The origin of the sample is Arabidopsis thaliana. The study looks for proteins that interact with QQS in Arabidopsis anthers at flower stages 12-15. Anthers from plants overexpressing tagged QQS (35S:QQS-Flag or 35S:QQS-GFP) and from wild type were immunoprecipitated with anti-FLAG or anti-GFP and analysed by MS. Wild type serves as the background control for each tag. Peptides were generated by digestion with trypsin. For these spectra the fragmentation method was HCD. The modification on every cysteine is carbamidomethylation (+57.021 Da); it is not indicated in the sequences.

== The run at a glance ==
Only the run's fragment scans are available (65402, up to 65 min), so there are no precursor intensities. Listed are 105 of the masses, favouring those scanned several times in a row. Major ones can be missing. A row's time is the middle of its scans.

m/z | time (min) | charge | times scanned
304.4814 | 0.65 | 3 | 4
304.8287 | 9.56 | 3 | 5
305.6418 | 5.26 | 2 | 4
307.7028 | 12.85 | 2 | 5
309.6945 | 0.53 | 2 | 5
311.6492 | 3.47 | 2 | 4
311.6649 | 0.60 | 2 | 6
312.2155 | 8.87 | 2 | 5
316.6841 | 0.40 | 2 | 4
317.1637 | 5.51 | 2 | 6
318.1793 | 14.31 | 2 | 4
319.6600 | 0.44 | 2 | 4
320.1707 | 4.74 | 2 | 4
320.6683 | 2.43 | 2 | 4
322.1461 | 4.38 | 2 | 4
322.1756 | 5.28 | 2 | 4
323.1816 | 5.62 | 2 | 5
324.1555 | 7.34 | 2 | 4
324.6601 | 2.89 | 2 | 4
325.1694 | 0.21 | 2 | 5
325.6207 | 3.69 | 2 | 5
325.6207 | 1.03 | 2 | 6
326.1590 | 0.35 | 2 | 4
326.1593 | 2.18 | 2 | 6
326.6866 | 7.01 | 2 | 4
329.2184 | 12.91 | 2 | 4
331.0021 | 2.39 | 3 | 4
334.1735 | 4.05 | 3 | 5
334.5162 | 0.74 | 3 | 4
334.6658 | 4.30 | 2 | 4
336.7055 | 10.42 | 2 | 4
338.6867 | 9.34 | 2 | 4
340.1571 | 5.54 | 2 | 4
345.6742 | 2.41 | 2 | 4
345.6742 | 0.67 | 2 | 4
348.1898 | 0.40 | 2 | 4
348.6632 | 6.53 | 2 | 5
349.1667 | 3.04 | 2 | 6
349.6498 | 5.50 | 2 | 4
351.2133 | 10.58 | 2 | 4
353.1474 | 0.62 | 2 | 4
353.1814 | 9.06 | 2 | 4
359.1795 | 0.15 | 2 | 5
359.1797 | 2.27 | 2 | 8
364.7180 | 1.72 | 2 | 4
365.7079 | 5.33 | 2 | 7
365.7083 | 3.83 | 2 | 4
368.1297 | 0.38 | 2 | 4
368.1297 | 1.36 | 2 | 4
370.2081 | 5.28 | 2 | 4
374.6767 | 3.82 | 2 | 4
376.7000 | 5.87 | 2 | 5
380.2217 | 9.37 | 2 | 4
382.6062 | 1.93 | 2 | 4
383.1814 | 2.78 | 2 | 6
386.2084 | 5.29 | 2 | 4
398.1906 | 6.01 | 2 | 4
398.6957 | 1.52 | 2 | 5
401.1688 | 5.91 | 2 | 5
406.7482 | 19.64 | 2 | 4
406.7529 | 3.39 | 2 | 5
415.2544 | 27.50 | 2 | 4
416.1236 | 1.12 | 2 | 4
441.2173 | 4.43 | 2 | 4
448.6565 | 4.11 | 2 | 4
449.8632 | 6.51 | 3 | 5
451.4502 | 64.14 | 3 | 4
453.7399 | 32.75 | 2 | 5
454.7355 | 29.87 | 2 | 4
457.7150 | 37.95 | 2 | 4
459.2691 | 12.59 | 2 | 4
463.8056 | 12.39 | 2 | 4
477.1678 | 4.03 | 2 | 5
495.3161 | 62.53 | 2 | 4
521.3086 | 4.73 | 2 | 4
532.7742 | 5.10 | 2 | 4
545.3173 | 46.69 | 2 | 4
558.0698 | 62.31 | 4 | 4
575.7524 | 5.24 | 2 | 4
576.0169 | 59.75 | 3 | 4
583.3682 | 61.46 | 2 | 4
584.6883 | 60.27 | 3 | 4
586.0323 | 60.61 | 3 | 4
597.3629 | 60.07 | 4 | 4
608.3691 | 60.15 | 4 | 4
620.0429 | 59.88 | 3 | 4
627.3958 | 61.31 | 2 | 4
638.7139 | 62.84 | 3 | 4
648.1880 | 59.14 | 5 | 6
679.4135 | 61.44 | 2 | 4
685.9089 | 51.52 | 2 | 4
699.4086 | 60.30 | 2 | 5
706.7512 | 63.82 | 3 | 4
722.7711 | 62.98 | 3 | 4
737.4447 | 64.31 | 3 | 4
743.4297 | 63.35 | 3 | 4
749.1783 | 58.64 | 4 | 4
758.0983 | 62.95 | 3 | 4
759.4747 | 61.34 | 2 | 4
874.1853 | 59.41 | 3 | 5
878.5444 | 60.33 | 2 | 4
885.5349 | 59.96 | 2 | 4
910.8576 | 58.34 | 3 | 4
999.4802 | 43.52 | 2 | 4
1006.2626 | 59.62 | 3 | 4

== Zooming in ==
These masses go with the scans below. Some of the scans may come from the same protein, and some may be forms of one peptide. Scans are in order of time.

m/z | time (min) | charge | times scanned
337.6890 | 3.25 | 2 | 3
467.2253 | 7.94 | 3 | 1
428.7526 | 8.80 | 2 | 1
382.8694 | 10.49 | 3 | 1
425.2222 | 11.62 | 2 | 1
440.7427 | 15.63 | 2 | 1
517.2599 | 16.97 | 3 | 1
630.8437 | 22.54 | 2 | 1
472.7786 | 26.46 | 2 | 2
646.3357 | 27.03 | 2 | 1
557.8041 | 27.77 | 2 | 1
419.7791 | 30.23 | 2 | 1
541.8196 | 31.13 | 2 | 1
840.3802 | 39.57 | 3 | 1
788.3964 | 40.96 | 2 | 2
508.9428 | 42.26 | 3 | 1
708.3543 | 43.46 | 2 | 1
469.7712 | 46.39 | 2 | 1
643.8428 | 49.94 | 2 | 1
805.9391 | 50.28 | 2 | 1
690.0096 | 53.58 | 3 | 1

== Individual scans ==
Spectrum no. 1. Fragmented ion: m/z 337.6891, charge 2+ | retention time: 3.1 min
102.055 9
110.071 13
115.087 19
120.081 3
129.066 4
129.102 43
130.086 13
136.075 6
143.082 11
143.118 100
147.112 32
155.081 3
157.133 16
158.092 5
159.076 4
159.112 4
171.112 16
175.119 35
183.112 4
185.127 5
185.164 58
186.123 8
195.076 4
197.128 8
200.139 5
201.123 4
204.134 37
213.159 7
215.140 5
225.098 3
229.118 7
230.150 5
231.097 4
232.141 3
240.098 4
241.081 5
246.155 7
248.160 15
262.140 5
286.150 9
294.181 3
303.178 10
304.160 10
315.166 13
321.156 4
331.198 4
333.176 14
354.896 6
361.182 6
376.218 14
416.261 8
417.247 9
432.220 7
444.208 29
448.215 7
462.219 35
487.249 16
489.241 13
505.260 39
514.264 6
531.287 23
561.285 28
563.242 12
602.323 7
Sequences that fit: no confident match

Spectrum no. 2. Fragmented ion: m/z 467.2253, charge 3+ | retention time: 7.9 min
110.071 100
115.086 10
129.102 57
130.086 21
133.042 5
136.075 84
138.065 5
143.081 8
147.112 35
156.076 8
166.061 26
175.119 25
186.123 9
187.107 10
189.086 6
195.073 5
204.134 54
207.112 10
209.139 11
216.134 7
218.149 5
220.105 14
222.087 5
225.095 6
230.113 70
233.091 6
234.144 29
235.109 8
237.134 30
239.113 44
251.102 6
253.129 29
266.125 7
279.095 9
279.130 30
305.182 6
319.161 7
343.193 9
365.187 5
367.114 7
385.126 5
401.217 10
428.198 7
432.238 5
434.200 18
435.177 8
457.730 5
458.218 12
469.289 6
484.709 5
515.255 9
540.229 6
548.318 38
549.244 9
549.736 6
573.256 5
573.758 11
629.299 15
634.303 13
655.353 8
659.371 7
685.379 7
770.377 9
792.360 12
Sequences that fit:
1. VHQTYHSDLDGK [0.99]
Interpreted peaks:
110.071 100 Imm-H
115.086 10 unassigned
129.102 57 y1-18
130.086 21 y1-17
133.042 5 unassigned
136.075 84 Imm-Y
138.065 5 unassigned
143.081 8 unassigned
147.112 35 y1
156.076 8 unassigned
166.061 26 unassigned
175.119 25 unassigned
186.123 9 y2-18
187.107 10 y2-17
189.086 6 unassigned
195.073 5 unassigned
204.134 54 y2
207.112 10 unassigned
209.139 11 a2
216.134 7 unassigned
218.149 5 unassigned
220.105 14 unassigned
222.087 5 unassigned
225.095 6 unassigned
230.113 70 unassigned
233.091 6 unassigned
234.144 29 unassigned
235.109 8 unassigned
237.134 30 b2
239.113 44 unassigned
251.102 6 unassigned
253.129 29 unassigned
266.125 7 unassigned
279.095 9 unassigned
279.130 30 unassigned
305.182 6 unassigned
319.161 7 y3
343.193 9 unassigned
365.187 5 b3
367.114 7 unassigned
385.126 5 unassigned
401.217 10 unassigned
428.198 7 unassigned
432.238 5 y4
434.200 18 y11^3
435.177 8 unassigned
457.730 5 unassigned
458.218 12 unassigned
469.289 6 unassigned
484.709 5 b8^2
515.255 9 unassigned
540.229 6 unassigned
548.318 38 unassigned
549.244 9 unassigned
549.736 6 unassigned
573.256 5 y10-18^2
573.758 11 y10-17^2
629.299 15 b5
634.303 13 y6
655.353 8 unassigned
659.371 7 unassigned
685.379 7 unassigned
770.377 9 unassigned
792.360 12 unassigned

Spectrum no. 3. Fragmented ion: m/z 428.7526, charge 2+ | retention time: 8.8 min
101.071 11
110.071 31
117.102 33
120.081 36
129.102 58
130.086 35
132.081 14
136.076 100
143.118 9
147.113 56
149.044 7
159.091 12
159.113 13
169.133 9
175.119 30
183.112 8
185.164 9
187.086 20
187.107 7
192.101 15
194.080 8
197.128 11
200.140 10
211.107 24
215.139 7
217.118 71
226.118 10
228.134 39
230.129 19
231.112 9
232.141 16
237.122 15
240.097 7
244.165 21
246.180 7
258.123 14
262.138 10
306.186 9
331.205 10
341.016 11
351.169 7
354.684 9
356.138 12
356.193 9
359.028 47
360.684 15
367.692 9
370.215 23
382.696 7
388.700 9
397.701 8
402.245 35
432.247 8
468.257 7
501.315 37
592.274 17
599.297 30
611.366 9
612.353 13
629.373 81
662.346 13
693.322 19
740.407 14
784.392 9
Sequences that fit:
1. VQQVAVGR [0.99]
Interpreted peaks:
101.071 11 Imm-Q
110.071 31 unassigned
117.102 33 unassigned
120.081 36 unassigned
129.102 58 unassigned
130.086 35 unassigned
132.081 14 unassigned
136.076 100 unassigned
143.118 9 unassigned
147.113 56 unassigned
149.044 7 unassigned
159.091 12 unassigned
159.113 13 unassigned
169.133 9 unassigned
175.119 30 y1
183.112 8 unassigned
185.164 9 unassigned
187.086 20 unassigned
187.107 7 unassigned
192.101 15 unassigned
194.080 8 unassigned
197.128 11 unassigned
200.140 10 a2
211.107 24 b2-17
215.139 7 unassigned
217.118 71 unassigned
226.118 10 unassigned
228.134 39 b2
230.129 19 unassigned
231.112 9 unassigned
232.141 16 y2
237.122 15 unassigned
240.097 7 unassigned
244.165 21 unassigned
246.180 7 unassigned
258.123 14 unassigned
262.138 10 unassigned
306.186 9 unassigned
331.205 10 y3
341.016 11 unassigned
351.169 7 unassigned
354.684 9 unassigned
356.138 12 unassigned
356.193 9 b3
359.028 47 unassigned
360.684 15 unassigned
367.692 9 unassigned
370.215 23 unassigned
382.696 7 unassigned
388.700 9 unassigned
397.701 8 unassigned
402.245 35 y4
432.247 8 unassigned
468.257 7 unassigned
501.315 37 y5
592.274 17 unassigned
599.297 30 unassigned
611.366 9 unassigned
612.353 13 unassigned
629.373 81 y6
662.346 13 unassigned
693.322 19 unassigned
740.407 14 y7-17
784.392 9 unassigned

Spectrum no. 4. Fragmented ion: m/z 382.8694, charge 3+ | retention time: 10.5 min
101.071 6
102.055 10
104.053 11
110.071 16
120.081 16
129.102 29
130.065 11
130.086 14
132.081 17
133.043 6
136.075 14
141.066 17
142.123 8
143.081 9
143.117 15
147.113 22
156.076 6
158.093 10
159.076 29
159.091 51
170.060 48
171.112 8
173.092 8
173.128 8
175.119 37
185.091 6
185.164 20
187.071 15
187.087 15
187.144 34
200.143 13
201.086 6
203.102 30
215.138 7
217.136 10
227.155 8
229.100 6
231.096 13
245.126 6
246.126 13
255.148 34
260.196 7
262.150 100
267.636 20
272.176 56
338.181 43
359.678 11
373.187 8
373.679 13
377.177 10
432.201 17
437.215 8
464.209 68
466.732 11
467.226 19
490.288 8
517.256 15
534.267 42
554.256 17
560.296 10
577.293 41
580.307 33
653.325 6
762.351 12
Sequences that fit:
1. ITGLSDKPCR [0.90]
Interpreted peaks:
101.071 6 unassigned
102.055 10 unassigned
104.053 11 unassigned
110.071 16 unassigned
120.081 16 unassigned
129.102 29 unassigned
130.065 11 unassigned
130.086 14 unassigned
132.081 17 unassigned
133.043 6 Imm-C(cam)
136.075 14 unassigned
141.066 17 unassigned
142.123 8 unassigned
143.081 9 unassigned
143.117 15 unassigned
147.113 22 unassigned
156.076 6 unassigned
158.093 10 y1-17
159.076 29 unassigned
159.091 51 unassigned
170.060 48 unassigned
171.112 8 unassigned
173.092 8 unassigned
173.128 8 unassigned
175.119 37 y1
185.091 6 unassigned
185.164 20 unassigned
187.071 15 unassigned
187.087 15 unassigned
187.144 34 a2
200.143 13 unassigned
201.086 6 unassigned
203.102 30 unassigned
215.138 7 b2
217.136 10 unassigned
227.155 8 unassigned
229.100 6 unassigned
231.096 13 unassigned
245.126 6 unassigned
246.126 13 unassigned
255.148 34 unassigned
260.196 7 unassigned
262.150 100 unassigned
267.636 20 unassigned
272.176 56 unassigned
338.181 43 unassigned
359.678 11 unassigned
373.187 8 unassigned
373.679 13 unassigned
377.177 10 unassigned
432.201 17 y3
437.215 8 unassigned
464.209 68 unassigned
466.732 11 y8^2
467.226 19 unassigned
490.288 8 unassigned
517.256 15 y9^2
534.267 42 unassigned
554.256 17 unassigned
560.296 10 y4
577.293 41 unassigned
580.307 33 unassigned
653.325 6 unassigned
762.351 12 y6

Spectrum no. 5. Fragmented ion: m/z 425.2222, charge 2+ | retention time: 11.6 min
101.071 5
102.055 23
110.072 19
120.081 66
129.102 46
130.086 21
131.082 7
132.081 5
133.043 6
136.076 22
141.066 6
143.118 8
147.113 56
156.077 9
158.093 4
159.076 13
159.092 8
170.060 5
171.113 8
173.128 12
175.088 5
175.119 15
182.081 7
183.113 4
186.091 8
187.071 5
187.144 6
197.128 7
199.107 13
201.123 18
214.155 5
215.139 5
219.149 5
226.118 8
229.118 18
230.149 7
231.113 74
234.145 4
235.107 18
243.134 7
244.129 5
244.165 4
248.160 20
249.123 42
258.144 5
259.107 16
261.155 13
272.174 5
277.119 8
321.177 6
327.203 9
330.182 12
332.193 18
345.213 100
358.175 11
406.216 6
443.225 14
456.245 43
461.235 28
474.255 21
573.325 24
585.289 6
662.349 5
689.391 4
Sequences that fit:
1. EFVEPTK [0.99]
Interpreted peaks:
101.071 5 unassigned
102.055 23 a1
110.072 19 unassigned
120.081 66 Imm-F
129.102 46 y1-18
130.086 21 y1-17
131.082 7 unassigned
132.081 5 unassigned
133.043 6 unassigned
136.076 22 unassigned
141.066 6 unassigned
143.118 8 unassigned
147.113 56 y1
156.077 9 unassigned
158.093 4 unassigned
159.076 13 unassigned
159.092 8 unassigned
170.060 5 unassigned
171.113 8 int PT-28
173.128 12 unassigned
175.088 5 unassigned
175.119 15 unassigned
182.081 7 unassigned
183.113 4 unassigned
186.091 8 unassigned
187.071 5 unassigned
187.144 6 unassigned
197.128 7 unassigned
199.107 13 int PT
201.123 18 unassigned
214.155 5 unassigned
215.139 5 unassigned
219.149 5 unassigned
226.118 8 unassigned
229.118 18 y4-17^2
230.149 7 y2-18
231.113 74 unassigned
234.145 4 unassigned
235.107 18 unassigned
243.134 7 unassigned
244.129 5 unassigned
244.165 4 unassigned
248.160 20 y2
249.123 42 a2
258.144 5 unassigned
259.107 16 b2-18
261.155 13 unassigned
272.174 5 unassigned
277.119 8 b2
321.177 6 unassigned
327.203 9 y3-18
330.182 12 unassigned
332.193 18 unassigned
345.213 100 y3
358.175 11 b3-18
406.216 6 unassigned
443.225 14 unassigned
456.245 43 y4-18
461.235 28 unassigned
474.255 21 y4
573.325 24 y5
585.289 6 unassigned
662.349 5 unassigned
689.391 4 unassigned

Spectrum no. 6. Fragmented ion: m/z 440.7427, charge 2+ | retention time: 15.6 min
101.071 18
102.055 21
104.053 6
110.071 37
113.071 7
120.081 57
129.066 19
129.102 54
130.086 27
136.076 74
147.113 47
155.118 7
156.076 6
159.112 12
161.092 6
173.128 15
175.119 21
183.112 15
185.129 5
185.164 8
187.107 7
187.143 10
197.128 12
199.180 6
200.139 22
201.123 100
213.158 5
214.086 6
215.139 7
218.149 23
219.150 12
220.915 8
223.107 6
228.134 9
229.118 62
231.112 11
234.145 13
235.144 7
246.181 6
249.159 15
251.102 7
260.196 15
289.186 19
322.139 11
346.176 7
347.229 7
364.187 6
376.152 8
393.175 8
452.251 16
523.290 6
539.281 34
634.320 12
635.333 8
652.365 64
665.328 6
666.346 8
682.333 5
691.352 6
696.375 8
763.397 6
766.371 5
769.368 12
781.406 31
Sequences that fit:
1. VEISYAAK [0.99]
Interpreted peaks:
101.071 18 unassigned
102.055 21 Imm-E
104.053 6 unassigned
110.071 37 unassigned
113.071 7 unassigned
120.081 57 unassigned
129.066 19 unassigned
129.102 54 y1-18
130.086 27 y1-17
136.076 74 Imm-Y
147.113 47 y1
155.118 7 unassigned
156.076 6 unassigned
159.112 12 unassigned
161.092 6 unassigned
173.128 15 unassigned
175.119 21 unassigned
183.112 15 unassigned
185.129 5 unassigned
185.164 8 unassigned
187.107 7 unassigned
187.143 10 unassigned
197.128 12 unassigned
199.180 6 unassigned
200.139 22 y2-18
201.123 100 a2
213.158 5 unassigned
214.086 6 unassigned
215.139 7 unassigned
218.149 23 y2
219.150 12 unassigned
220.915 8 unassigned
223.107 6 int SY-28
228.134 9 unassigned
229.118 62 b2
231.112 11 unassigned
234.145 13 unassigned
235.144 7 unassigned
246.181 6 unassigned
249.159 15 unassigned
251.102 7 int SY
260.196 15 unassigned
289.186 19 y3
322.139 11 int SYA
346.176 7 int ISY-18
347.229 7 unassigned
364.187 6 int ISY
376.152 8 unassigned
393.175 8 int SYAA
452.251 16 y4
523.290 6 unassigned
539.281 34 y5
634.320 12 unassigned
635.333 8 y6-17
652.365 64 y6
665.328 6 unassigned
666.346 8 unassigned
682.333 5 unassigned
691.352 6 unassigned
696.375 8 unassigned
763.397 6 y7-18
766.371 5 unassigned
769.368 12 unassigned
781.406 31 y7

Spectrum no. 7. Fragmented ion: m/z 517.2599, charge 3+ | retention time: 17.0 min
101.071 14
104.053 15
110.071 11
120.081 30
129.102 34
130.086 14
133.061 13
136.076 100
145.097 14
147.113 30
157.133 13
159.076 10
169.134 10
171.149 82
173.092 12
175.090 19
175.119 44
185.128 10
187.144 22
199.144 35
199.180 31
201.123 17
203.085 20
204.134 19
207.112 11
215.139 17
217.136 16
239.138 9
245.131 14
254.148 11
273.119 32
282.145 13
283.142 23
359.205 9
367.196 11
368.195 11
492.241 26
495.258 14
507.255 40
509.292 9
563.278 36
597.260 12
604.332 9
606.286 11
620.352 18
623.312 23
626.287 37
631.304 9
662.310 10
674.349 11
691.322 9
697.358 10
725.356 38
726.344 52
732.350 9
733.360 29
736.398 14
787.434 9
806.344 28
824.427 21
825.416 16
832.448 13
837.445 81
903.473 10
Sequences that fit:
1. RPGDAEVVYASTER [0.90]
Interpreted peaks:
101.071 14 unassigned
104.053 15 unassigned
110.071 11 unassigned
120.081 30 unassigned
129.102 34 unassigned
130.086 14 unassigned
133.061 13 unassigned
136.076 100 Imm-Y
145.097 14 unassigned
147.113 30 unassigned
157.133 13 unassigned
159.076 10 unassigned
169.134 10 unassigned
171.149 82 unassigned
173.092 12 unassigned
175.090 19 unassigned
175.119 44 y1
185.128 10 unassigned
187.144 22 unassigned
199.144 35 unassigned
199.180 31 unassigned
201.123 17 unassigned
203.085 20 unassigned
204.134 19 unassigned
207.112 11 unassigned
215.139 17 unassigned
217.136 16 unassigned
239.138 9 unassigned
245.131 14 unassigned
254.148 11 unassigned
273.119 32 unassigned
282.145 13 y5^2
283.142 23 unassigned
359.205 9 unassigned
367.196 11 unassigned
368.195 11 unassigned
492.241 26 y4
495.258 14 unassigned
507.255 40 unassigned
509.292 9 unassigned
563.278 36 y5
597.260 12 unassigned
604.332 9 unassigned
606.286 11 unassigned
620.352 18 unassigned
623.312 23 unassigned
626.287 37 b6
631.304 9 unassigned
662.310 10 unassigned
674.349 11 unassigned
691.322 9 unassigned
697.358 10 a7
725.356 38 b7
726.344 52 y6
732.350 9 unassigned
733.360 29 unassigned
736.398 14 unassigned
787.434 9 unassigned
806.344 28 unassigned
824.427 21 b8
825.416 16 y7
832.448 13 unassigned
837.445 81 unassigned
903.473 10 unassigned

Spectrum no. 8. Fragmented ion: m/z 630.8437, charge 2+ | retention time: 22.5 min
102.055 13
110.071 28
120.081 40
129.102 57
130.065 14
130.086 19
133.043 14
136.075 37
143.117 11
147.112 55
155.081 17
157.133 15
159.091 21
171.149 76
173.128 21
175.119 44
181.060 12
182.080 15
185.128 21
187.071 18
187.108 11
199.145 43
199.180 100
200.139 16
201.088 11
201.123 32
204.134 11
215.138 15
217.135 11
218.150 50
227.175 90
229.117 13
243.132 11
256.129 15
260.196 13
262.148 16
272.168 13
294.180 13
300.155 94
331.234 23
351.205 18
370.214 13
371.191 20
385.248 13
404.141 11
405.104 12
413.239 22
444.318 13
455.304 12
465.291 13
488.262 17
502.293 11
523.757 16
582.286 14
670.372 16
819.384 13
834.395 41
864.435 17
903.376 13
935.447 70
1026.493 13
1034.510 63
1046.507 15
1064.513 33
Sequences that fit:
1. IIVTGGSLEESR [0.90]
Interpreted peaks:
102.055 13 Imm-E
110.071 28 unassigned
120.081 40 unassigned
129.102 57 unassigned
130.065 14 unassigned
130.086 19 unassigned
133.043 14 unassigned
136.075 37 unassigned
143.117 11 unassigned
147.112 55 unassigned
155.081 17 unassigned
157.133 15 unassigned
159.091 21 unassigned
171.149 76 unassigned
173.128 21 unassigned
175.119 44 y1
181.060 12 unassigned
182.080 15 unassigned
185.128 21 unassigned
187.071 18 unassigned
187.108 11 unassigned
199.145 43 unassigned
199.180 100 a2
200.139 16 unassigned
201.088 11 unassigned
201.123 32 unassigned
204.134 11 unassigned
215.138 15 unassigned
217.135 11 unassigned
218.150 50 unassigned
227.175 90 b2
229.117 13 unassigned
243.132 11 unassigned
256.129 15 unassigned
260.196 13 unassigned
262.148 16 y2
272.168 13 unassigned
294.180 13 unassigned
300.155 94 unassigned
331.234 23 unassigned
351.205 18 unassigned
370.214 13 unassigned
371.191 20 unassigned
385.248 13 unassigned
404.141 11 unassigned
405.104 12 unassigned
413.239 22 unassigned
444.318 13 unassigned
455.304 12 unassigned
465.291 13 unassigned
488.262 17 unassigned
502.293 11 unassigned
523.757 16 unassigned
582.286 14 unassigned
670.372 16 unassigned
819.384 13 unassigned
834.395 41 y8
864.435 17 unassigned
903.376 13 unassigned
935.447 70 y9
1026.493 13 unassigned
1034.510 63 y10
1046.507 15 unassigned
1064.513 33 unassigned

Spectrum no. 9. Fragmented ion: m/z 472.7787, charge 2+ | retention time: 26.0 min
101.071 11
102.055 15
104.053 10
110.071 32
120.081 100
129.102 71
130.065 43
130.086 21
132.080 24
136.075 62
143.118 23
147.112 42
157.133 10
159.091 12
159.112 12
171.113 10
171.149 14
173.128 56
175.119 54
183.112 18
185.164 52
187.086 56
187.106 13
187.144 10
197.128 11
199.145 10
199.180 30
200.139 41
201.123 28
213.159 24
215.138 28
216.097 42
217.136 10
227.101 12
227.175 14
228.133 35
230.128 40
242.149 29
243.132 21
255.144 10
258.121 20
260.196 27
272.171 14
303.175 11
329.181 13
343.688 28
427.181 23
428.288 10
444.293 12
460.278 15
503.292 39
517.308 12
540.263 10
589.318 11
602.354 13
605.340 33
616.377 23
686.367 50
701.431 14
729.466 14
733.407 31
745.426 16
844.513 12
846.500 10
Sequences that fit:
1. TNLISAVAR [0.80]
2. AKELTNIR [0.05]
Interpreted peaks for the leading candidate:
101.071 11 unassigned
102.055 15 unassigned
104.053 10 unassigned
110.071 32 unassigned
120.081 100 unassigned
129.102 71 unassigned
130.065 43 unassigned
130.086 21 unassigned
132.080 24 unassigned
136.075 62 unassigned
143.118 23 unassigned
147.112 42 unassigned
157.133 10 unassigned
159.091 12 unassigned
159.112 12 unassigned
171.113 10 unassigned
171.149 14 unassigned
173.128 56 unassigned
175.119 54 y1
183.112 18 unassigned
185.164 52 unassigned
187.086 56 unassigned
187.106 13 unassigned
187.144 10 unassigned
197.128 11 unassigned
199.145 10 unassigned
199.180 30 unassigned
200.139 41 unassigned
201.123 28 unassigned
213.159 24 unassigned
215.138 28 unassigned
216.097 42 b2
217.136 10 unassigned
227.101 12 unassigned
227.175 14 unassigned
228.133 35 unassigned
230.128 40 unassigned
242.149 29 unassigned
243.132 21 unassigned
255.144 10 unassigned
258.121 20 unassigned
260.196 27 unassigned
272.171 14 unassigned
303.175 11 unassigned
329.181 13 b3
343.688 28 unassigned
427.181 23 unassigned
428.288 10 unassigned
444.293 12 unassigned
460.278 15 unassigned
503.292 39 y5
517.308 12 unassigned
540.263 10 unassigned
589.318 11 unassigned
602.354 13 unassigned
605.340 33 unassigned
616.377 23 y6
686.367 50 unassigned
701.431 14 unassigned
729.466 14 y7
733.407 31 unassigned
745.426 16 unassigned
844.513 12 unassigned
846.500 10 unassigned

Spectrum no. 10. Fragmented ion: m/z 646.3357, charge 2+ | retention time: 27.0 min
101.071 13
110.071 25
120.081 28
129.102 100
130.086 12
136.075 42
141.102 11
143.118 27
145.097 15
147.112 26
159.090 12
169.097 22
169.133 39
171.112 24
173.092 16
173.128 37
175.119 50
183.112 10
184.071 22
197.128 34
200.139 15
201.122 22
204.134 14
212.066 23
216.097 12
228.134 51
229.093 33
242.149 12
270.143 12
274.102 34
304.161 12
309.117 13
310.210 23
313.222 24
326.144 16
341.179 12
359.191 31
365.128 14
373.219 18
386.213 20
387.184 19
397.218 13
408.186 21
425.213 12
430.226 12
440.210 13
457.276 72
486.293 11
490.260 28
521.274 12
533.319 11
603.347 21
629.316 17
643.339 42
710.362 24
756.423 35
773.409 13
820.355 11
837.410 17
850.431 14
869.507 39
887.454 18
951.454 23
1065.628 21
Sequences that fit:
1. LGGLNSM(+15.99)LSVER [0.99]
Interpreted peaks:
101.071 13 unassigned
110.071 25 unassigned
120.081 28 unassigned
129.102 100 unassigned
130.086 12 unassigned
136.075 42 unassigned
141.102 11 unassigned
143.118 27 a2
145.097 15 unassigned
147.112 26 unassigned
159.090 12 unassigned
169.097 22 unassigned
169.133 39 unassigned
171.112 24 b2
173.092 16 unassigned
173.128 37 unassigned
175.119 50 y1
183.112 10 unassigned
184.071 22 unassigned
197.128 34 unassigned
200.139 15 a3
201.122 22 unassigned
204.134 14 unassigned
212.066 23 unassigned
216.097 12 unassigned
228.134 51 b3
229.093 33 unassigned
242.149 12 unassigned
270.143 12 unassigned
274.102 34 unassigned
304.161 12 y2
309.117 13 unassigned
310.210 23 unassigned
313.222 24 unassigned
326.144 16 unassigned
341.179 12 unassigned
359.191 31 unassigned
365.128 14 unassigned
373.219 18 unassigned
386.213 20 unassigned
387.184 19 unassigned
397.218 13 unassigned
408.186 21 unassigned
425.213 12 unassigned
430.226 12 unassigned
440.210 13 unassigned
457.276 72 unassigned
486.293 11 unassigned
490.260 28 y4
521.274 12 unassigned
533.319 11 unassigned
603.347 21 y5
629.316 17 unassigned
643.339 42 unassigned
710.362 24 unassigned
756.423 35 unassigned
773.409 13 y7-64
820.355 11 unassigned
837.410 17 y7
850.431 14 unassigned
869.507 39 unassigned
887.454 18 y8-64
951.454 23 y8
1065.628 21 unassigned

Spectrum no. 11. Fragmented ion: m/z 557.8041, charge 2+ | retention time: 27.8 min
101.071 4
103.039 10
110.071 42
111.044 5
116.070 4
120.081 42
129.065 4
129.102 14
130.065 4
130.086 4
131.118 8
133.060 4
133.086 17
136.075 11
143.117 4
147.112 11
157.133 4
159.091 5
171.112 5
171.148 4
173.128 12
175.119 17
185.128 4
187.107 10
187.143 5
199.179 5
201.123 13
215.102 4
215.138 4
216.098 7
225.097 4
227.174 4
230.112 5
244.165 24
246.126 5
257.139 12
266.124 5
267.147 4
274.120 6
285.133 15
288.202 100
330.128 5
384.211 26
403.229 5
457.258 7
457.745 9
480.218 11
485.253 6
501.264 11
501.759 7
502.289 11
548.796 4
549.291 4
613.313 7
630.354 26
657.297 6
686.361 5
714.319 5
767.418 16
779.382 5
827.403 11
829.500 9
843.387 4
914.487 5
Sequences that fit:
1. LSFHQVDLR [0.99]
Interpreted peaks:
101.071 4 Imm-Q
103.039 10 unassigned
110.071 42 Imm-H
111.044 5 unassigned
116.070 4 unassigned
120.081 42 Imm-F
129.065 4 unassigned
129.102 14 unassigned
130.065 4 unassigned
130.086 4 unassigned
131.118 8 unassigned
133.060 4 unassigned
133.086 17 unassigned
136.075 11 unassigned
143.117 4 unassigned
147.112 11 unassigned
157.133 4 unassigned
159.091 5 unassigned
171.112 5 unassigned
171.148 4 unassigned
173.128 12 a2
175.119 17 y1
185.128 4 unassigned
187.107 10 int VD-28
187.143 5 unassigned
199.179 5 unassigned
201.123 13 b2
215.102 4 int VD
215.138 4 unassigned
216.098 7 unassigned
225.097 4 unassigned
227.174 4 unassigned
230.112 5 unassigned
244.165 24 unassigned
246.126 5 unassigned
257.139 12 int FH-28
266.124 5 int HQ
267.147 4 unassigned
274.120 6 unassigned
285.133 15 int FH
288.202 100 y2
330.128 5 unassigned
384.211 26 y6^2
403.229 5 y3
457.258 7 a4
457.745 9 y7^2
480.218 11 int HQVD
485.253 6 b4
501.264 11 y8^2
501.759 7 unassigned
502.289 11 unassigned
548.796 4 precursor-18^2
549.291 4 precursor-17^2
613.313 7 b5
630.354 26 y5
657.297 6 unassigned
686.361 5 unassigned
714.319 5 unassigned
767.418 16 y6
779.382 5 unassigned
827.403 11 b7
829.500 9 unassigned
843.387 4 unassigned
914.487 5 y7

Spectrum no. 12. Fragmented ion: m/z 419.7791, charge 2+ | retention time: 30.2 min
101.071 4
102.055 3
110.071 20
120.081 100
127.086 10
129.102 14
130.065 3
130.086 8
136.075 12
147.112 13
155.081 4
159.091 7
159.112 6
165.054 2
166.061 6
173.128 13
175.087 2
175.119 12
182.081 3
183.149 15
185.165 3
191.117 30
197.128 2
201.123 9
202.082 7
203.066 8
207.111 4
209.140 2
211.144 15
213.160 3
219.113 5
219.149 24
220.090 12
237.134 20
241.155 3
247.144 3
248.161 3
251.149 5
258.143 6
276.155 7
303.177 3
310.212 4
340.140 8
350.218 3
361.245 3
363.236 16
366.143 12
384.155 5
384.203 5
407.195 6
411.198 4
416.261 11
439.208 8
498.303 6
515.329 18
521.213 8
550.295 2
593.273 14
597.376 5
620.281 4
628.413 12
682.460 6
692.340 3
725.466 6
Sequences that fit:
1. IPLVIAGR [0.99]
Interpreted peaks:
101.071 4 unassigned
102.055 3 unassigned
110.071 20 unassigned
120.081 100 unassigned
127.086 10 unassigned
129.102 14 unassigned
130.065 3 unassigned
130.086 8 unassigned
136.075 12 unassigned
147.112 13 unassigned
155.081 4 unassigned
159.091 7 unassigned
159.112 6 unassigned
165.054 2 unassigned
166.061 6 unassigned
173.128 13 unassigned
175.087 2 unassigned
175.119 12 y1
182.081 3 unassigned
183.149 15 a2
185.165 3 unassigned
191.117 30 unassigned
197.128 2 unassigned
201.123 9 unassigned
202.082 7 unassigned
203.066 8 unassigned
207.111 4 unassigned
209.140 2 unassigned
211.144 15 b2
213.160 3 unassigned
219.113 5 unassigned
219.149 24 unassigned
220.090 12 unassigned
237.134 20 unassigned
241.155 3 unassigned
247.144 3 unassigned
248.161 3 unassigned
251.149 5 unassigned
258.143 6 unassigned
276.155 7 unassigned
303.177 3 y3
310.212 4 unassigned
340.140 8 unassigned
350.218 3 unassigned
361.245 3 unassigned
363.236 16 y7^2
366.143 12 unassigned
384.155 5 unassigned
384.203 5 unassigned
407.195 6 unassigned
411.198 4 unassigned
416.261 11 y4
439.208 8 unassigned
498.303 6 y5-17
515.329 18 y5
521.213 8 unassigned
550.295 2 unassigned
593.273 14 unassigned
597.376 5 unassigned
620.281 4 unassigned
628.413 12 y6
682.460 6 unassigned
692.340 3 unassigned
725.466 6 y7

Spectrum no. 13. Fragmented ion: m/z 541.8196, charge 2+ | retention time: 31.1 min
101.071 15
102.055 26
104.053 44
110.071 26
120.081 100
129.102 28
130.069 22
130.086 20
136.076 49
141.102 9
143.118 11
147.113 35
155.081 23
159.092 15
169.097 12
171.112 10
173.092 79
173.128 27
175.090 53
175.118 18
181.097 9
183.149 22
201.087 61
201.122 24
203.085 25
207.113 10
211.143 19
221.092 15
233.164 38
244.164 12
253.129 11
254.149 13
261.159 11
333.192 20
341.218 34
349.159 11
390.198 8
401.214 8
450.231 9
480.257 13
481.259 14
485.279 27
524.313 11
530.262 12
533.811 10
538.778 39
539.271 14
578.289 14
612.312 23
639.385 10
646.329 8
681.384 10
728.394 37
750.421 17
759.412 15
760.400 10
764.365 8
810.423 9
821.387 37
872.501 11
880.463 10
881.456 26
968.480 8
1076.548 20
Sequences that fit:
1. IPLLTNHFK [0.99]
Interpreted peaks:
101.071 15 unassigned
102.055 26 unassigned
104.053 44 unassigned
110.071 26 Imm-H
120.081 100 Imm-F
129.102 28 y1-18
130.069 22 unassigned
130.086 20 y1-17
136.076 49 unassigned
141.102 9 unassigned
143.118 11 unassigned
147.113 35 y1
155.081 23 unassigned
159.092 15 unassigned
169.097 12 unassigned
171.112 10 unassigned
173.092 79 unassigned
173.128 27 unassigned
175.090 53 unassigned
175.118 18 unassigned
181.097 9 unassigned
183.149 22 a2
201.087 61 unassigned
201.122 24 unassigned
203.085 25 unassigned
207.113 10 unassigned
211.143 19 b2
221.092 15 unassigned
233.164 38 unassigned
244.164 12 unassigned
253.129 11 unassigned
254.149 13 unassigned
261.159 11 unassigned
333.192 20 unassigned
341.218 34 unassigned
349.159 11 unassigned
390.198 8 unassigned
401.214 8 unassigned
450.231 9 unassigned
480.257 13 unassigned
481.259 14 unassigned
485.279 27 y8^2
524.313 11 unassigned
530.262 12 unassigned
533.811 10 unassigned
538.778 39 unassigned
539.271 14 unassigned
578.289 14 unassigned
612.312 23 unassigned
639.385 10 unassigned
646.329 8 y5
681.384 10 unassigned
728.394 37 unassigned
750.421 17 unassigned
759.412 15 y6
760.400 10 unassigned
764.365 8 unassigned
810.423 9 unassigned
821.387 37 unassigned
872.501 11 y7
880.463 10 unassigned
881.456 26 unassigned
968.480 8 unassigned
1076.548 20 unassigned

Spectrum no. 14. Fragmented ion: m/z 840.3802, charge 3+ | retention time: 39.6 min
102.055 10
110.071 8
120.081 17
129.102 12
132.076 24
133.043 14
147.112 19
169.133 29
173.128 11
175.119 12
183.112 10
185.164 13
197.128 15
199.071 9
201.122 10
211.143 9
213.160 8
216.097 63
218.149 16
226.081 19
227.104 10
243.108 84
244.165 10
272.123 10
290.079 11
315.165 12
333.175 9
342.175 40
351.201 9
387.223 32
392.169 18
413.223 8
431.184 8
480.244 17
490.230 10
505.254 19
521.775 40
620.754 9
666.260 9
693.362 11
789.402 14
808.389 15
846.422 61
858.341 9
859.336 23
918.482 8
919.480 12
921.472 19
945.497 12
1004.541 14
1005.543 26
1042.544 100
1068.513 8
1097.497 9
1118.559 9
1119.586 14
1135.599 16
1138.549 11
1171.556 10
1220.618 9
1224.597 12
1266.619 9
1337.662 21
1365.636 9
Sequences that fit:
1. QSFFHNDPTNCEPVGGNILGCR [0.90]
Interpreted peaks:
102.055 10 Imm-E
110.071 8 Imm-H
120.081 17 Imm-F
129.102 12 unassigned
132.076 24 unassigned
133.043 14 Imm-C(cam)
147.112 19 unassigned
169.133 29 unassigned
173.128 11 unassigned
175.119 12 y1
183.112 10 unassigned
185.164 13 unassigned
197.128 15 unassigned
199.071 9 b2-17
201.122 10 unassigned
211.143 9 unassigned
213.160 8 unassigned
216.097 63 b2
218.149 16 unassigned
226.081 19 unassigned
227.104 10 unassigned
243.108 84 unassigned
244.165 10 unassigned
272.123 10 unassigned
290.079 11 unassigned
315.165 12 unassigned
333.175 9 unassigned
342.175 40 int GGNI
351.201 9 unassigned
387.223 32 unassigned
392.169 18 y3
413.223 8 unassigned
431.184 8 unassigned
480.244 17 unassigned
490.230 10 unassigned
505.254 19 y4
521.775 40 y10^2
620.754 9 unassigned
666.260 9 b11-17^2
693.362 11 unassigned
789.402 14 y7
808.389 15 unassigned
846.422 61 y8
858.341 9 unassigned
859.336 23 b7-17
918.482 8 unassigned
919.480 12 unassigned
921.472 19 unassigned
945.497 12 y9
1004.541 14 unassigned
1005.543 26 unassigned
1042.544 100 y10
1068.513 8 unassigned
1097.497 9 unassigned
1118.559 9 unassigned
1119.586 14 unassigned
1135.599 16 unassigned
1138.549 11 unassigned
1171.556 10 unassigned
1220.618 9 unassigned
1224.597 12 unassigned
1266.619 9 unassigned
1337.662 21 unassigned
1365.636 9 unassigned

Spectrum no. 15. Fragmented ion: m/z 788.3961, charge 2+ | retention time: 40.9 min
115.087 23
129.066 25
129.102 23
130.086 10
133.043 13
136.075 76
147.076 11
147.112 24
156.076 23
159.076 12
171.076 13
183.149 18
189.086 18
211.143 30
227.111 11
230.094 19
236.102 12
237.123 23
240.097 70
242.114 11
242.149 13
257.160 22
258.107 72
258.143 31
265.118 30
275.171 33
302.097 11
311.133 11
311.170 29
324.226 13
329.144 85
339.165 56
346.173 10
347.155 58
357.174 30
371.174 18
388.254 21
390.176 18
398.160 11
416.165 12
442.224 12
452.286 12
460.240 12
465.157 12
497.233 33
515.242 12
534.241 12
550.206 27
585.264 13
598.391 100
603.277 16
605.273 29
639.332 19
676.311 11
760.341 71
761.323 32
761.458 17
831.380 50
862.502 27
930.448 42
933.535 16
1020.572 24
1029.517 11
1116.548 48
Sequences that fit:
1. STSAISVVAPICYAH [0.99]
Interpreted peaks:
115.087 23 unassigned
129.066 25 unassigned
129.102 23 unassigned
130.086 10 unassigned
133.043 13 Imm-C(cam)
136.075 76 Imm-Y
147.076 11 unassigned
147.112 24 unassigned
156.076 23 y1
159.076 12 unassigned
171.076 13 b2-18
183.149 18 unassigned
189.086 18 b2
211.143 30 unassigned
227.111 11 y2
230.094 19 unassigned
236.102 12 unassigned
237.123 23 unassigned
240.097 70 unassigned
242.114 11 unassigned
242.149 13 unassigned
257.160 22 unassigned
258.107 72 b3-18
258.143 31 unassigned
265.118 30 unassigned
275.171 33 unassigned
302.097 11 unassigned
311.133 11 unassigned
311.170 29 unassigned
324.226 13 unassigned
329.144 85 b4-18
339.165 56 unassigned
346.173 10 unassigned
347.155 58 b4
357.174 30 unassigned
371.174 18 int PIC
388.254 21 unassigned
390.176 18 y3
398.160 11 unassigned
416.165 12 unassigned
442.224 12 b5-18
452.286 12 unassigned
460.240 12 b5
465.157 12 unassigned
497.233 33 unassigned
515.242 12 unassigned
534.241 12 unassigned
550.206 27 y4
585.264 13 unassigned
598.391 100 unassigned
603.277 16 unassigned
605.273 29 int PICYA
639.332 19 unassigned
676.311 11 unassigned
760.341 71 y6
761.323 32 unassigned
761.458 17 unassigned
831.380 50 y7
862.502 27 unassigned
930.448 42 y8
933.535 16 unassigned
1020.572 24 unassigned
1029.517 11 y9
1116.548 48 y10

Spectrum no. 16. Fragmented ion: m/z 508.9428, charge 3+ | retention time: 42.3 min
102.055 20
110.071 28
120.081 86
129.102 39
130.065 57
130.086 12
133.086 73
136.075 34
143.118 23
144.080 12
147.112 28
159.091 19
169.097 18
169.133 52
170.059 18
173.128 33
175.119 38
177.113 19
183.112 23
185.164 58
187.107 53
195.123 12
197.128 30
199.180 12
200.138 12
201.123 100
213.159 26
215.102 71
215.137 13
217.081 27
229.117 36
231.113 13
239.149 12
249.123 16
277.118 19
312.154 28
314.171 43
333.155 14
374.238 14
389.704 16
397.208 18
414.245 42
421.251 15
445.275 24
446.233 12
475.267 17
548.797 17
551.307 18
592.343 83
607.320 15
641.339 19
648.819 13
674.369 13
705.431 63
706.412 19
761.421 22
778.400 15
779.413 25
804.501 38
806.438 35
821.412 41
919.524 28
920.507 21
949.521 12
Sequences that fit:
1. ISEVFGIDIHPAAR [0.99]
Interpreted peaks:
102.055 20 Imm-E
110.071 28 Imm-H
120.081 86 Imm-F
129.102 39 unassigned
130.065 57 unassigned
130.086 12 unassigned
133.086 73 unassigned
136.075 34 unassigned
143.118 23 unassigned
144.080 12 unassigned
147.112 28 unassigned
159.091 19 unassigned
169.097 18 unassigned
169.133 52 unassigned
170.059 18 unassigned
173.128 33 a2
175.119 38 y1
177.113 19 unassigned
183.112 23 b2-18
185.164 58 unassigned
187.107 53 unassigned
195.123 12 unassigned
197.128 30 unassigned
199.180 12 unassigned
200.138 12 unassigned
201.123 100 b2
213.159 26 unassigned
215.102 71 unassigned
215.137 13 unassigned
217.081 27 unassigned
229.117 36 unassigned
231.113 13 unassigned
239.149 12 unassigned
249.123 16 unassigned
277.118 19 unassigned
312.154 28 b3-18
314.171 43 unassigned
333.155 14 unassigned
374.238 14 unassigned
389.704 16 unassigned
397.208 18 unassigned
414.245 42 y4
421.251 15 unassigned
445.275 24 unassigned
446.233 12 unassigned
475.267 17 y9^2
548.797 17 y10^2
551.307 18 y5
592.343 83 unassigned
607.320 15 unassigned
641.339 19 unassigned
648.819 13 unassigned
674.369 13 unassigned
705.431 63 unassigned
706.412 19 unassigned
761.421 22 unassigned
778.400 15 unassigned
779.413 25 y7
804.501 38 unassigned
806.438 35 unassigned
821.412 41 unassigned
919.524 28 unassigned
920.507 21 unassigned
949.521 12 y9

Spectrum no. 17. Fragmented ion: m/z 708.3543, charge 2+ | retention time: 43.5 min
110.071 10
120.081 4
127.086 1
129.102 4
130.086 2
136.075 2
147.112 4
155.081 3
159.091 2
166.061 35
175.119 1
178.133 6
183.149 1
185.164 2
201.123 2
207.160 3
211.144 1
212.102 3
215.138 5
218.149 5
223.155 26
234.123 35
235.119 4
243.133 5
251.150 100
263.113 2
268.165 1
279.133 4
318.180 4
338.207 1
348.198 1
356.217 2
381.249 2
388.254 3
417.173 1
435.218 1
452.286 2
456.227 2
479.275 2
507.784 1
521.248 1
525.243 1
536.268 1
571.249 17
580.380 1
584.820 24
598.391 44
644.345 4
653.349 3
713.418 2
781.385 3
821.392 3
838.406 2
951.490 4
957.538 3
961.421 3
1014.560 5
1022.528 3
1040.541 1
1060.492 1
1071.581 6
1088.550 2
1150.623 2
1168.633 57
Sequences that fit:
1. ELLVDFYTSSNK [0.90]
Interpreted peaks:
110.071 10 unassigned
120.081 4 Imm-F
127.086 1 unassigned
129.102 4 y1-18
130.086 2 y1-17
136.075 2 Imm-Y
147.112 4 y1
155.081 3 unassigned
159.091 2 unassigned
166.061 35 unassigned
175.119 1 unassigned
178.133 6 unassigned
183.149 1 unassigned
185.164 2 unassigned
201.123 2 unassigned
207.160 3 unassigned
211.144 1 unassigned
212.102 3 unassigned
215.138 5 a2
218.149 5 unassigned
223.155 26 unassigned
234.123 35 unassigned
235.119 4 unassigned
243.133 5 b2
251.150 100 unassigned
263.113 2 unassigned
268.165 1 unassigned
279.133 4 unassigned
318.180 4 unassigned
338.207 1 b3-18
348.198 1 unassigned
356.217 2 b3
381.249 2 unassigned
388.254 3 unassigned
417.173 1 unassigned
435.218 1 y4
452.286 2 unassigned
456.227 2 unassigned
479.275 2 unassigned
507.784 1 unassigned
521.248 1 unassigned
525.243 1 unassigned
536.268 1 y5
571.249 17 unassigned
580.380 1 unassigned
584.820 24 unassigned
598.391 44 unassigned
644.345 4 unassigned
653.349 3 unassigned
713.418 2 unassigned
781.385 3 unassigned
821.392 3 unassigned
838.406 2 unassigned
951.490 4 unassigned
957.538 3 unassigned
961.421 3 y8
1014.560 5 unassigned
1022.528 3 unassigned
1040.541 1 unassigned
1060.492 1 y9
1071.581 6 unassigned
1088.550 2 unassigned
1150.623 2 unassigned
1168.633 57 unassigned

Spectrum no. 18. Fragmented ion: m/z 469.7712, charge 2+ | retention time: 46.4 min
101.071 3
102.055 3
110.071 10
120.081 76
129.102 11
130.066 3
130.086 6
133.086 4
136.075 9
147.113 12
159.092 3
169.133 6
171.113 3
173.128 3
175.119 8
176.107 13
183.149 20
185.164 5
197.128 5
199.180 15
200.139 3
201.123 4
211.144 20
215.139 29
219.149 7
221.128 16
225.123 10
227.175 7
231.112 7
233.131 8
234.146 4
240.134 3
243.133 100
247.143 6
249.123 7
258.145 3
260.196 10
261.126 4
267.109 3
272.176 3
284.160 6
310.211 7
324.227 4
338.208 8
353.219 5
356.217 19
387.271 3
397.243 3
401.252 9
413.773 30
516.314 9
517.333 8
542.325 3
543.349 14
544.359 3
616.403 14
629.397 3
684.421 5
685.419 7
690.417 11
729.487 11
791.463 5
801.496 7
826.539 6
Sequences that fit:
1. FTFPSVLK [0.98]
Interpreted peaks:
101.071 3 unassigned
102.055 3 unassigned
110.071 10 unassigned
120.081 76 Imm-F
129.102 11 y1-18
130.066 3 unassigned
130.086 6 y1-17
133.086 4 unassigned
136.075 9 unassigned
147.113 12 y1
159.092 3 unassigned
169.133 6 unassigned
171.113 3 unassigned
173.128 3 unassigned
175.119 8 unassigned
176.107 13 unassigned
183.149 20 unassigned
185.164 5 unassigned
197.128 5 unassigned
199.180 15 unassigned
200.139 3 unassigned
201.123 4 unassigned
211.144 20 unassigned
215.139 29 y4-17^2
219.149 7 unassigned
221.128 16 a2
225.123 10 unassigned
227.175 7 unassigned
231.112 7 b2-18
233.131 8 unassigned
234.146 4 unassigned
240.134 3 unassigned
243.133 100 unassigned
247.143 6 unassigned
249.123 7 b2
258.145 3 unassigned
260.196 10 y2
261.126 4 unassigned
267.109 3 unassigned
272.176 3 y5^2
284.160 6 int PSV
310.211 7 unassigned
324.227 4 unassigned
338.208 8 unassigned
353.219 5 unassigned
356.217 19 unassigned
387.271 3 unassigned
397.243 3 int PSVL
401.252 9 unassigned
413.773 30 unassigned
516.314 9 unassigned
517.333 8 unassigned
542.325 3 unassigned
543.349 14 y5
544.359 3 unassigned
616.403 14 unassigned
629.397 3 unassigned
684.421 5 unassigned
685.419 7 unassigned
690.417 11 y6
729.487 11 unassigned
791.463 5 y7
801.496 7 unassigned
826.539 6 unassigned

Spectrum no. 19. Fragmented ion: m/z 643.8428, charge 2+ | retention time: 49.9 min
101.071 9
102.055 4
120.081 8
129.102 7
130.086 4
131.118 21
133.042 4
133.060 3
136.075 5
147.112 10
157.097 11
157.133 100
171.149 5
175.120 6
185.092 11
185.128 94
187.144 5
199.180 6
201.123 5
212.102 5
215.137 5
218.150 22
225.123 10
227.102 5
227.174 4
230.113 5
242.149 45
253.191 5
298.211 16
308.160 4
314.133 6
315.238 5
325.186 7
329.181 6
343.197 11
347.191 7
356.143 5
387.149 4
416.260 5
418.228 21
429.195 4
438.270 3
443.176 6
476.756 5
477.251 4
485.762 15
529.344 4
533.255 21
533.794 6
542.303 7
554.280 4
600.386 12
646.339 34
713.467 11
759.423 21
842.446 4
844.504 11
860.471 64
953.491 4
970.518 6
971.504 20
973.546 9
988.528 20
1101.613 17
Sequences that fit:
1. SPEEMLAILQR [0.90]
Interpreted peaks:
101.071 9 Imm-Q
102.055 4 Imm-E
120.081 8 unassigned
129.102 7 unassigned
130.086 4 unassigned
131.118 21 unassigned
133.042 4 unassigned
133.060 3 unassigned
136.075 5 unassigned
147.112 10 unassigned
157.097 11 a2
157.133 100 unassigned
171.149 5 unassigned
175.120 6 y1
185.092 11 b2
185.128 94 unassigned
187.144 5 unassigned
199.180 6 unassigned
201.123 5 unassigned
212.102 5 unassigned
215.137 5 unassigned
218.150 22 unassigned
225.123 10 unassigned
227.102 5 unassigned
227.174 4 unassigned
230.113 5 unassigned
242.149 45 unassigned
253.191 5 unassigned
298.211 16 unassigned
308.160 4 unassigned
314.133 6 b3
315.238 5 unassigned
325.186 7 unassigned
329.181 6 unassigned
343.197 11 unassigned
347.191 7 unassigned
356.143 5 unassigned
387.149 4 unassigned
416.260 5 y3
418.228 21 unassigned
429.195 4 unassigned
438.270 3 unassigned
443.176 6 b4
476.756 5 unassigned
477.251 4 unassigned
485.762 15 unassigned
529.344 4 y4
533.255 21 unassigned
533.794 6 unassigned
542.303 7 unassigned
554.280 4 unassigned
600.386 12 y5
646.339 34 unassigned
713.467 11 y6
759.423 21 unassigned
842.446 4 unassigned
844.504 11 y7
860.471 64 unassigned
953.491 4 unassigned
970.518 6 unassigned
971.504 20 unassigned
973.546 9 y8
988.528 20 unassigned
1101.613 17 unassigned

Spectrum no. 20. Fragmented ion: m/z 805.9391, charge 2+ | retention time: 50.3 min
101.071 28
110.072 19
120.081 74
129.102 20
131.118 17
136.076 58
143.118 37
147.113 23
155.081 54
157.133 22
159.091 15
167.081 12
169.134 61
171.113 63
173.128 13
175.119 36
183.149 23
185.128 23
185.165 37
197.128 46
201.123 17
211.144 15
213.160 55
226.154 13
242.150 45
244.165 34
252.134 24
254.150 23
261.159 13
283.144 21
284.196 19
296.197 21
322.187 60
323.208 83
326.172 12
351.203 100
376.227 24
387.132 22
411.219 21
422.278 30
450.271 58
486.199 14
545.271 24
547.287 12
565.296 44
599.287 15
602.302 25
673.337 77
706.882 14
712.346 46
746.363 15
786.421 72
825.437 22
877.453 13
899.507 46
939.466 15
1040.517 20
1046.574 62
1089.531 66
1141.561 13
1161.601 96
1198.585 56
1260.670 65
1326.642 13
Sequences that fit:
1. PGPVVDFLIANQNAR [0.99]
Interpreted peaks:
101.071 28 Imm-Q
110.072 19 unassigned
120.081 74 Imm-F
129.102 20 unassigned
131.118 17 unassigned
136.076 58 unassigned
143.118 37 unassigned
147.113 23 unassigned
155.081 54 b2
157.133 22 unassigned
159.091 15 unassigned
167.081 12 unassigned
169.134 61 unassigned
171.113 63 unassigned
173.128 13 unassigned
175.119 36 y1
183.149 23 unassigned
185.128 23 unassigned
185.165 37 unassigned
197.128 46 unassigned
201.123 17 unassigned
211.144 15 unassigned
213.160 55 unassigned
226.154 13 unassigned
242.150 45 unassigned
244.165 34 unassigned
252.134 24 b3
254.150 23 int GPV
261.159 13 unassigned
283.144 21 unassigned
284.196 19 unassigned
296.197 21 int PVV
322.187 60 unassigned
323.208 83 a4
326.172 12 unassigned
351.203 100 b4
376.227 24 unassigned
387.132 22 unassigned
411.219 21 unassigned
422.278 30 a5
450.271 58 b5
486.199 14 unassigned
545.271 24 unassigned
547.287 12 b6-18
565.296 44 b6
599.287 15 unassigned
602.302 25 y5
673.337 77 y6
706.882 14 unassigned
712.346 46 unassigned
746.363 15 unassigned
786.421 72 y7
825.437 22 unassigned
877.453 13 unassigned
899.507 46 y8
939.466 15 unassigned
1040.517 20 unassigned
1046.574 62 y9
1089.531 66 unassigned
1141.561 13 unassigned
1161.601 96 y10
1198.585 56 unassigned
1260.670 65 y11
1326.642 13 unassigned

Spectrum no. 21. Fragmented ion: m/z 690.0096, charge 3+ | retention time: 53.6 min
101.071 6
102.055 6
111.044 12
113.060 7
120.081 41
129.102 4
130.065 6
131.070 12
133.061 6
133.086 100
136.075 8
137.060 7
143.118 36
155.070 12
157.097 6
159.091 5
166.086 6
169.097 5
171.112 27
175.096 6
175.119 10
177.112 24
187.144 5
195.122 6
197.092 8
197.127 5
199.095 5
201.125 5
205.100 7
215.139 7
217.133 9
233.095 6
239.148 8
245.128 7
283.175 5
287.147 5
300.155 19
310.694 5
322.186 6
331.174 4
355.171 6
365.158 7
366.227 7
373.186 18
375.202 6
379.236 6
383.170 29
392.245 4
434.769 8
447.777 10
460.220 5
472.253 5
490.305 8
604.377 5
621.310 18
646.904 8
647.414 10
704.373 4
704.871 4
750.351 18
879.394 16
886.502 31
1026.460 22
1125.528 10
Sequences that fit:
1. GIEIASPFQVFEEGNQFR [0.99]
Interpreted peaks:
101.071 6 Imm-Q
102.055 6 Imm-E
111.044 12 unassigned
113.060 7 unassigned
120.081 41 Imm-F
129.102 4 unassigned
130.065 6 unassigned
131.070 12 unassigned
133.061 6 unassigned
133.086 100 unassigned
136.075 8 unassigned
137.060 7 unassigned
143.118 36 a2
155.070 12 unassigned
157.097 6 unassigned
159.091 5 unassigned
166.086 6 unassigned
169.097 5 unassigned
171.112 27 b2
175.096 6 unassigned
175.119 10 y1
177.112 24 unassigned
187.144 5 unassigned
195.122 6 unassigned
197.092 8 unassigned
197.127 5 unassigned
199.095 5 unassigned
201.125 5 unassigned
205.100 7 unassigned
215.139 7 unassigned
217.133 9 unassigned
233.095 6 unassigned
239.148 8 unassigned
245.128 7 unassigned
283.175 5 unassigned
287.147 5 unassigned
300.155 19 b3
310.694 5 unassigned
322.186 6 y2
331.174 4 unassigned
355.171 6 unassigned
365.158 7 unassigned
366.227 7 unassigned
373.186 18 int PFQ
375.202 6 int FQV
379.236 6 unassigned
383.170 29 unassigned
392.245 4 unassigned
434.769 8 unassigned
447.777 10 unassigned
460.220 5 int SPFQ
472.253 5 int PFQV
490.305 8 unassigned
604.377 5 unassigned
621.310 18 y5
646.904 8 unassigned
647.414 10 unassigned
704.373 4 unassigned
704.871 4 unassigned
750.351 18 y6
879.394 16 y7
886.502 31 unassigned
1026.460 22 y8
1125.528 10 y9

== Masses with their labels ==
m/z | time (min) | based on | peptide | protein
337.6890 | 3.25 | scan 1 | no label | -
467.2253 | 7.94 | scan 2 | VHQTYHSDLDGK | AGO4
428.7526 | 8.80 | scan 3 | VQQVAVGR | UGE5 (or a close relative)
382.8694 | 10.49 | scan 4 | ITGLSDKPCR | AGO4
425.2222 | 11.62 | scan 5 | EFVEPTK | AGO4
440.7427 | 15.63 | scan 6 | VEISYAAK | AGO4 (or a close relative)
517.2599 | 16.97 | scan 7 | RPGDAEVVYASTER | UGE5
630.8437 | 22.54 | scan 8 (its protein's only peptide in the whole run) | IIVTGGSLEESR | TatD related DNase (A0A654FF54) (rests on one peptide)
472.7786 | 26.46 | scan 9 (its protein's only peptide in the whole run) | TNLISAVAR (uncertain) | SYNC3, if the peptide is right (rests on one peptide)
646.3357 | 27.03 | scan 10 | LGGLNSM(+15.99)LSVER | AGO4
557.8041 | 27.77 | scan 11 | LSFHQVDLR | UGE5 (or a close relative)
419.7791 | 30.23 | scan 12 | IPLVIAGR | UGE5
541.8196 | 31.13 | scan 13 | IPLLTNHFK | AGO4
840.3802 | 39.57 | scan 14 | QSFFHNDPTNCEPVGGNILGCR | AGO4
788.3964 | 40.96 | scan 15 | STSAISVVAPICYAH | AGO4
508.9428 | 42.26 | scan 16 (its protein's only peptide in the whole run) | ISEVFGIDIHPAAR | SAT2 (rests on one peptide)
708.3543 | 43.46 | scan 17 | ELLVDFYTSSNK | AGO4
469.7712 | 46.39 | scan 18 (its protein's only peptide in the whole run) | FTFPSVLK | PCMP-H38 (rests on one peptide)
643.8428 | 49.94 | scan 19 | SPEEMLAILQR | PUX10
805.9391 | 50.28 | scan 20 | PGPVVDFLIANQNAR | AGO4
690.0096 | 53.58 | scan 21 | GIEIASPFQVFEEGNQFR | AGO4

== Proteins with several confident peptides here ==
- Scans 2, 4, 5, 6, 10, 13, 14, 15, 17, 20 and 21: 11 peptides of Protein argonaute 4 (AGO4, Q9ZVD5). These scans cover residues 69-77, 115-126, 192-199, 242-263, 290-304, 334-343, 499-505, 535-552, 631-642, 720-731 and 860-874 of its 924 residues. 1 of the peptides could also come from a close relative.
- Scans 3, 7, 11 and 12: 4 peptides of UDP-glucose 4-epimerase 5 (UGE5, Q9SN58). These scans cover residues 58-66, 209-216 and 290-311 of its 351 residues. 2 of the peptides could also come from a close relative.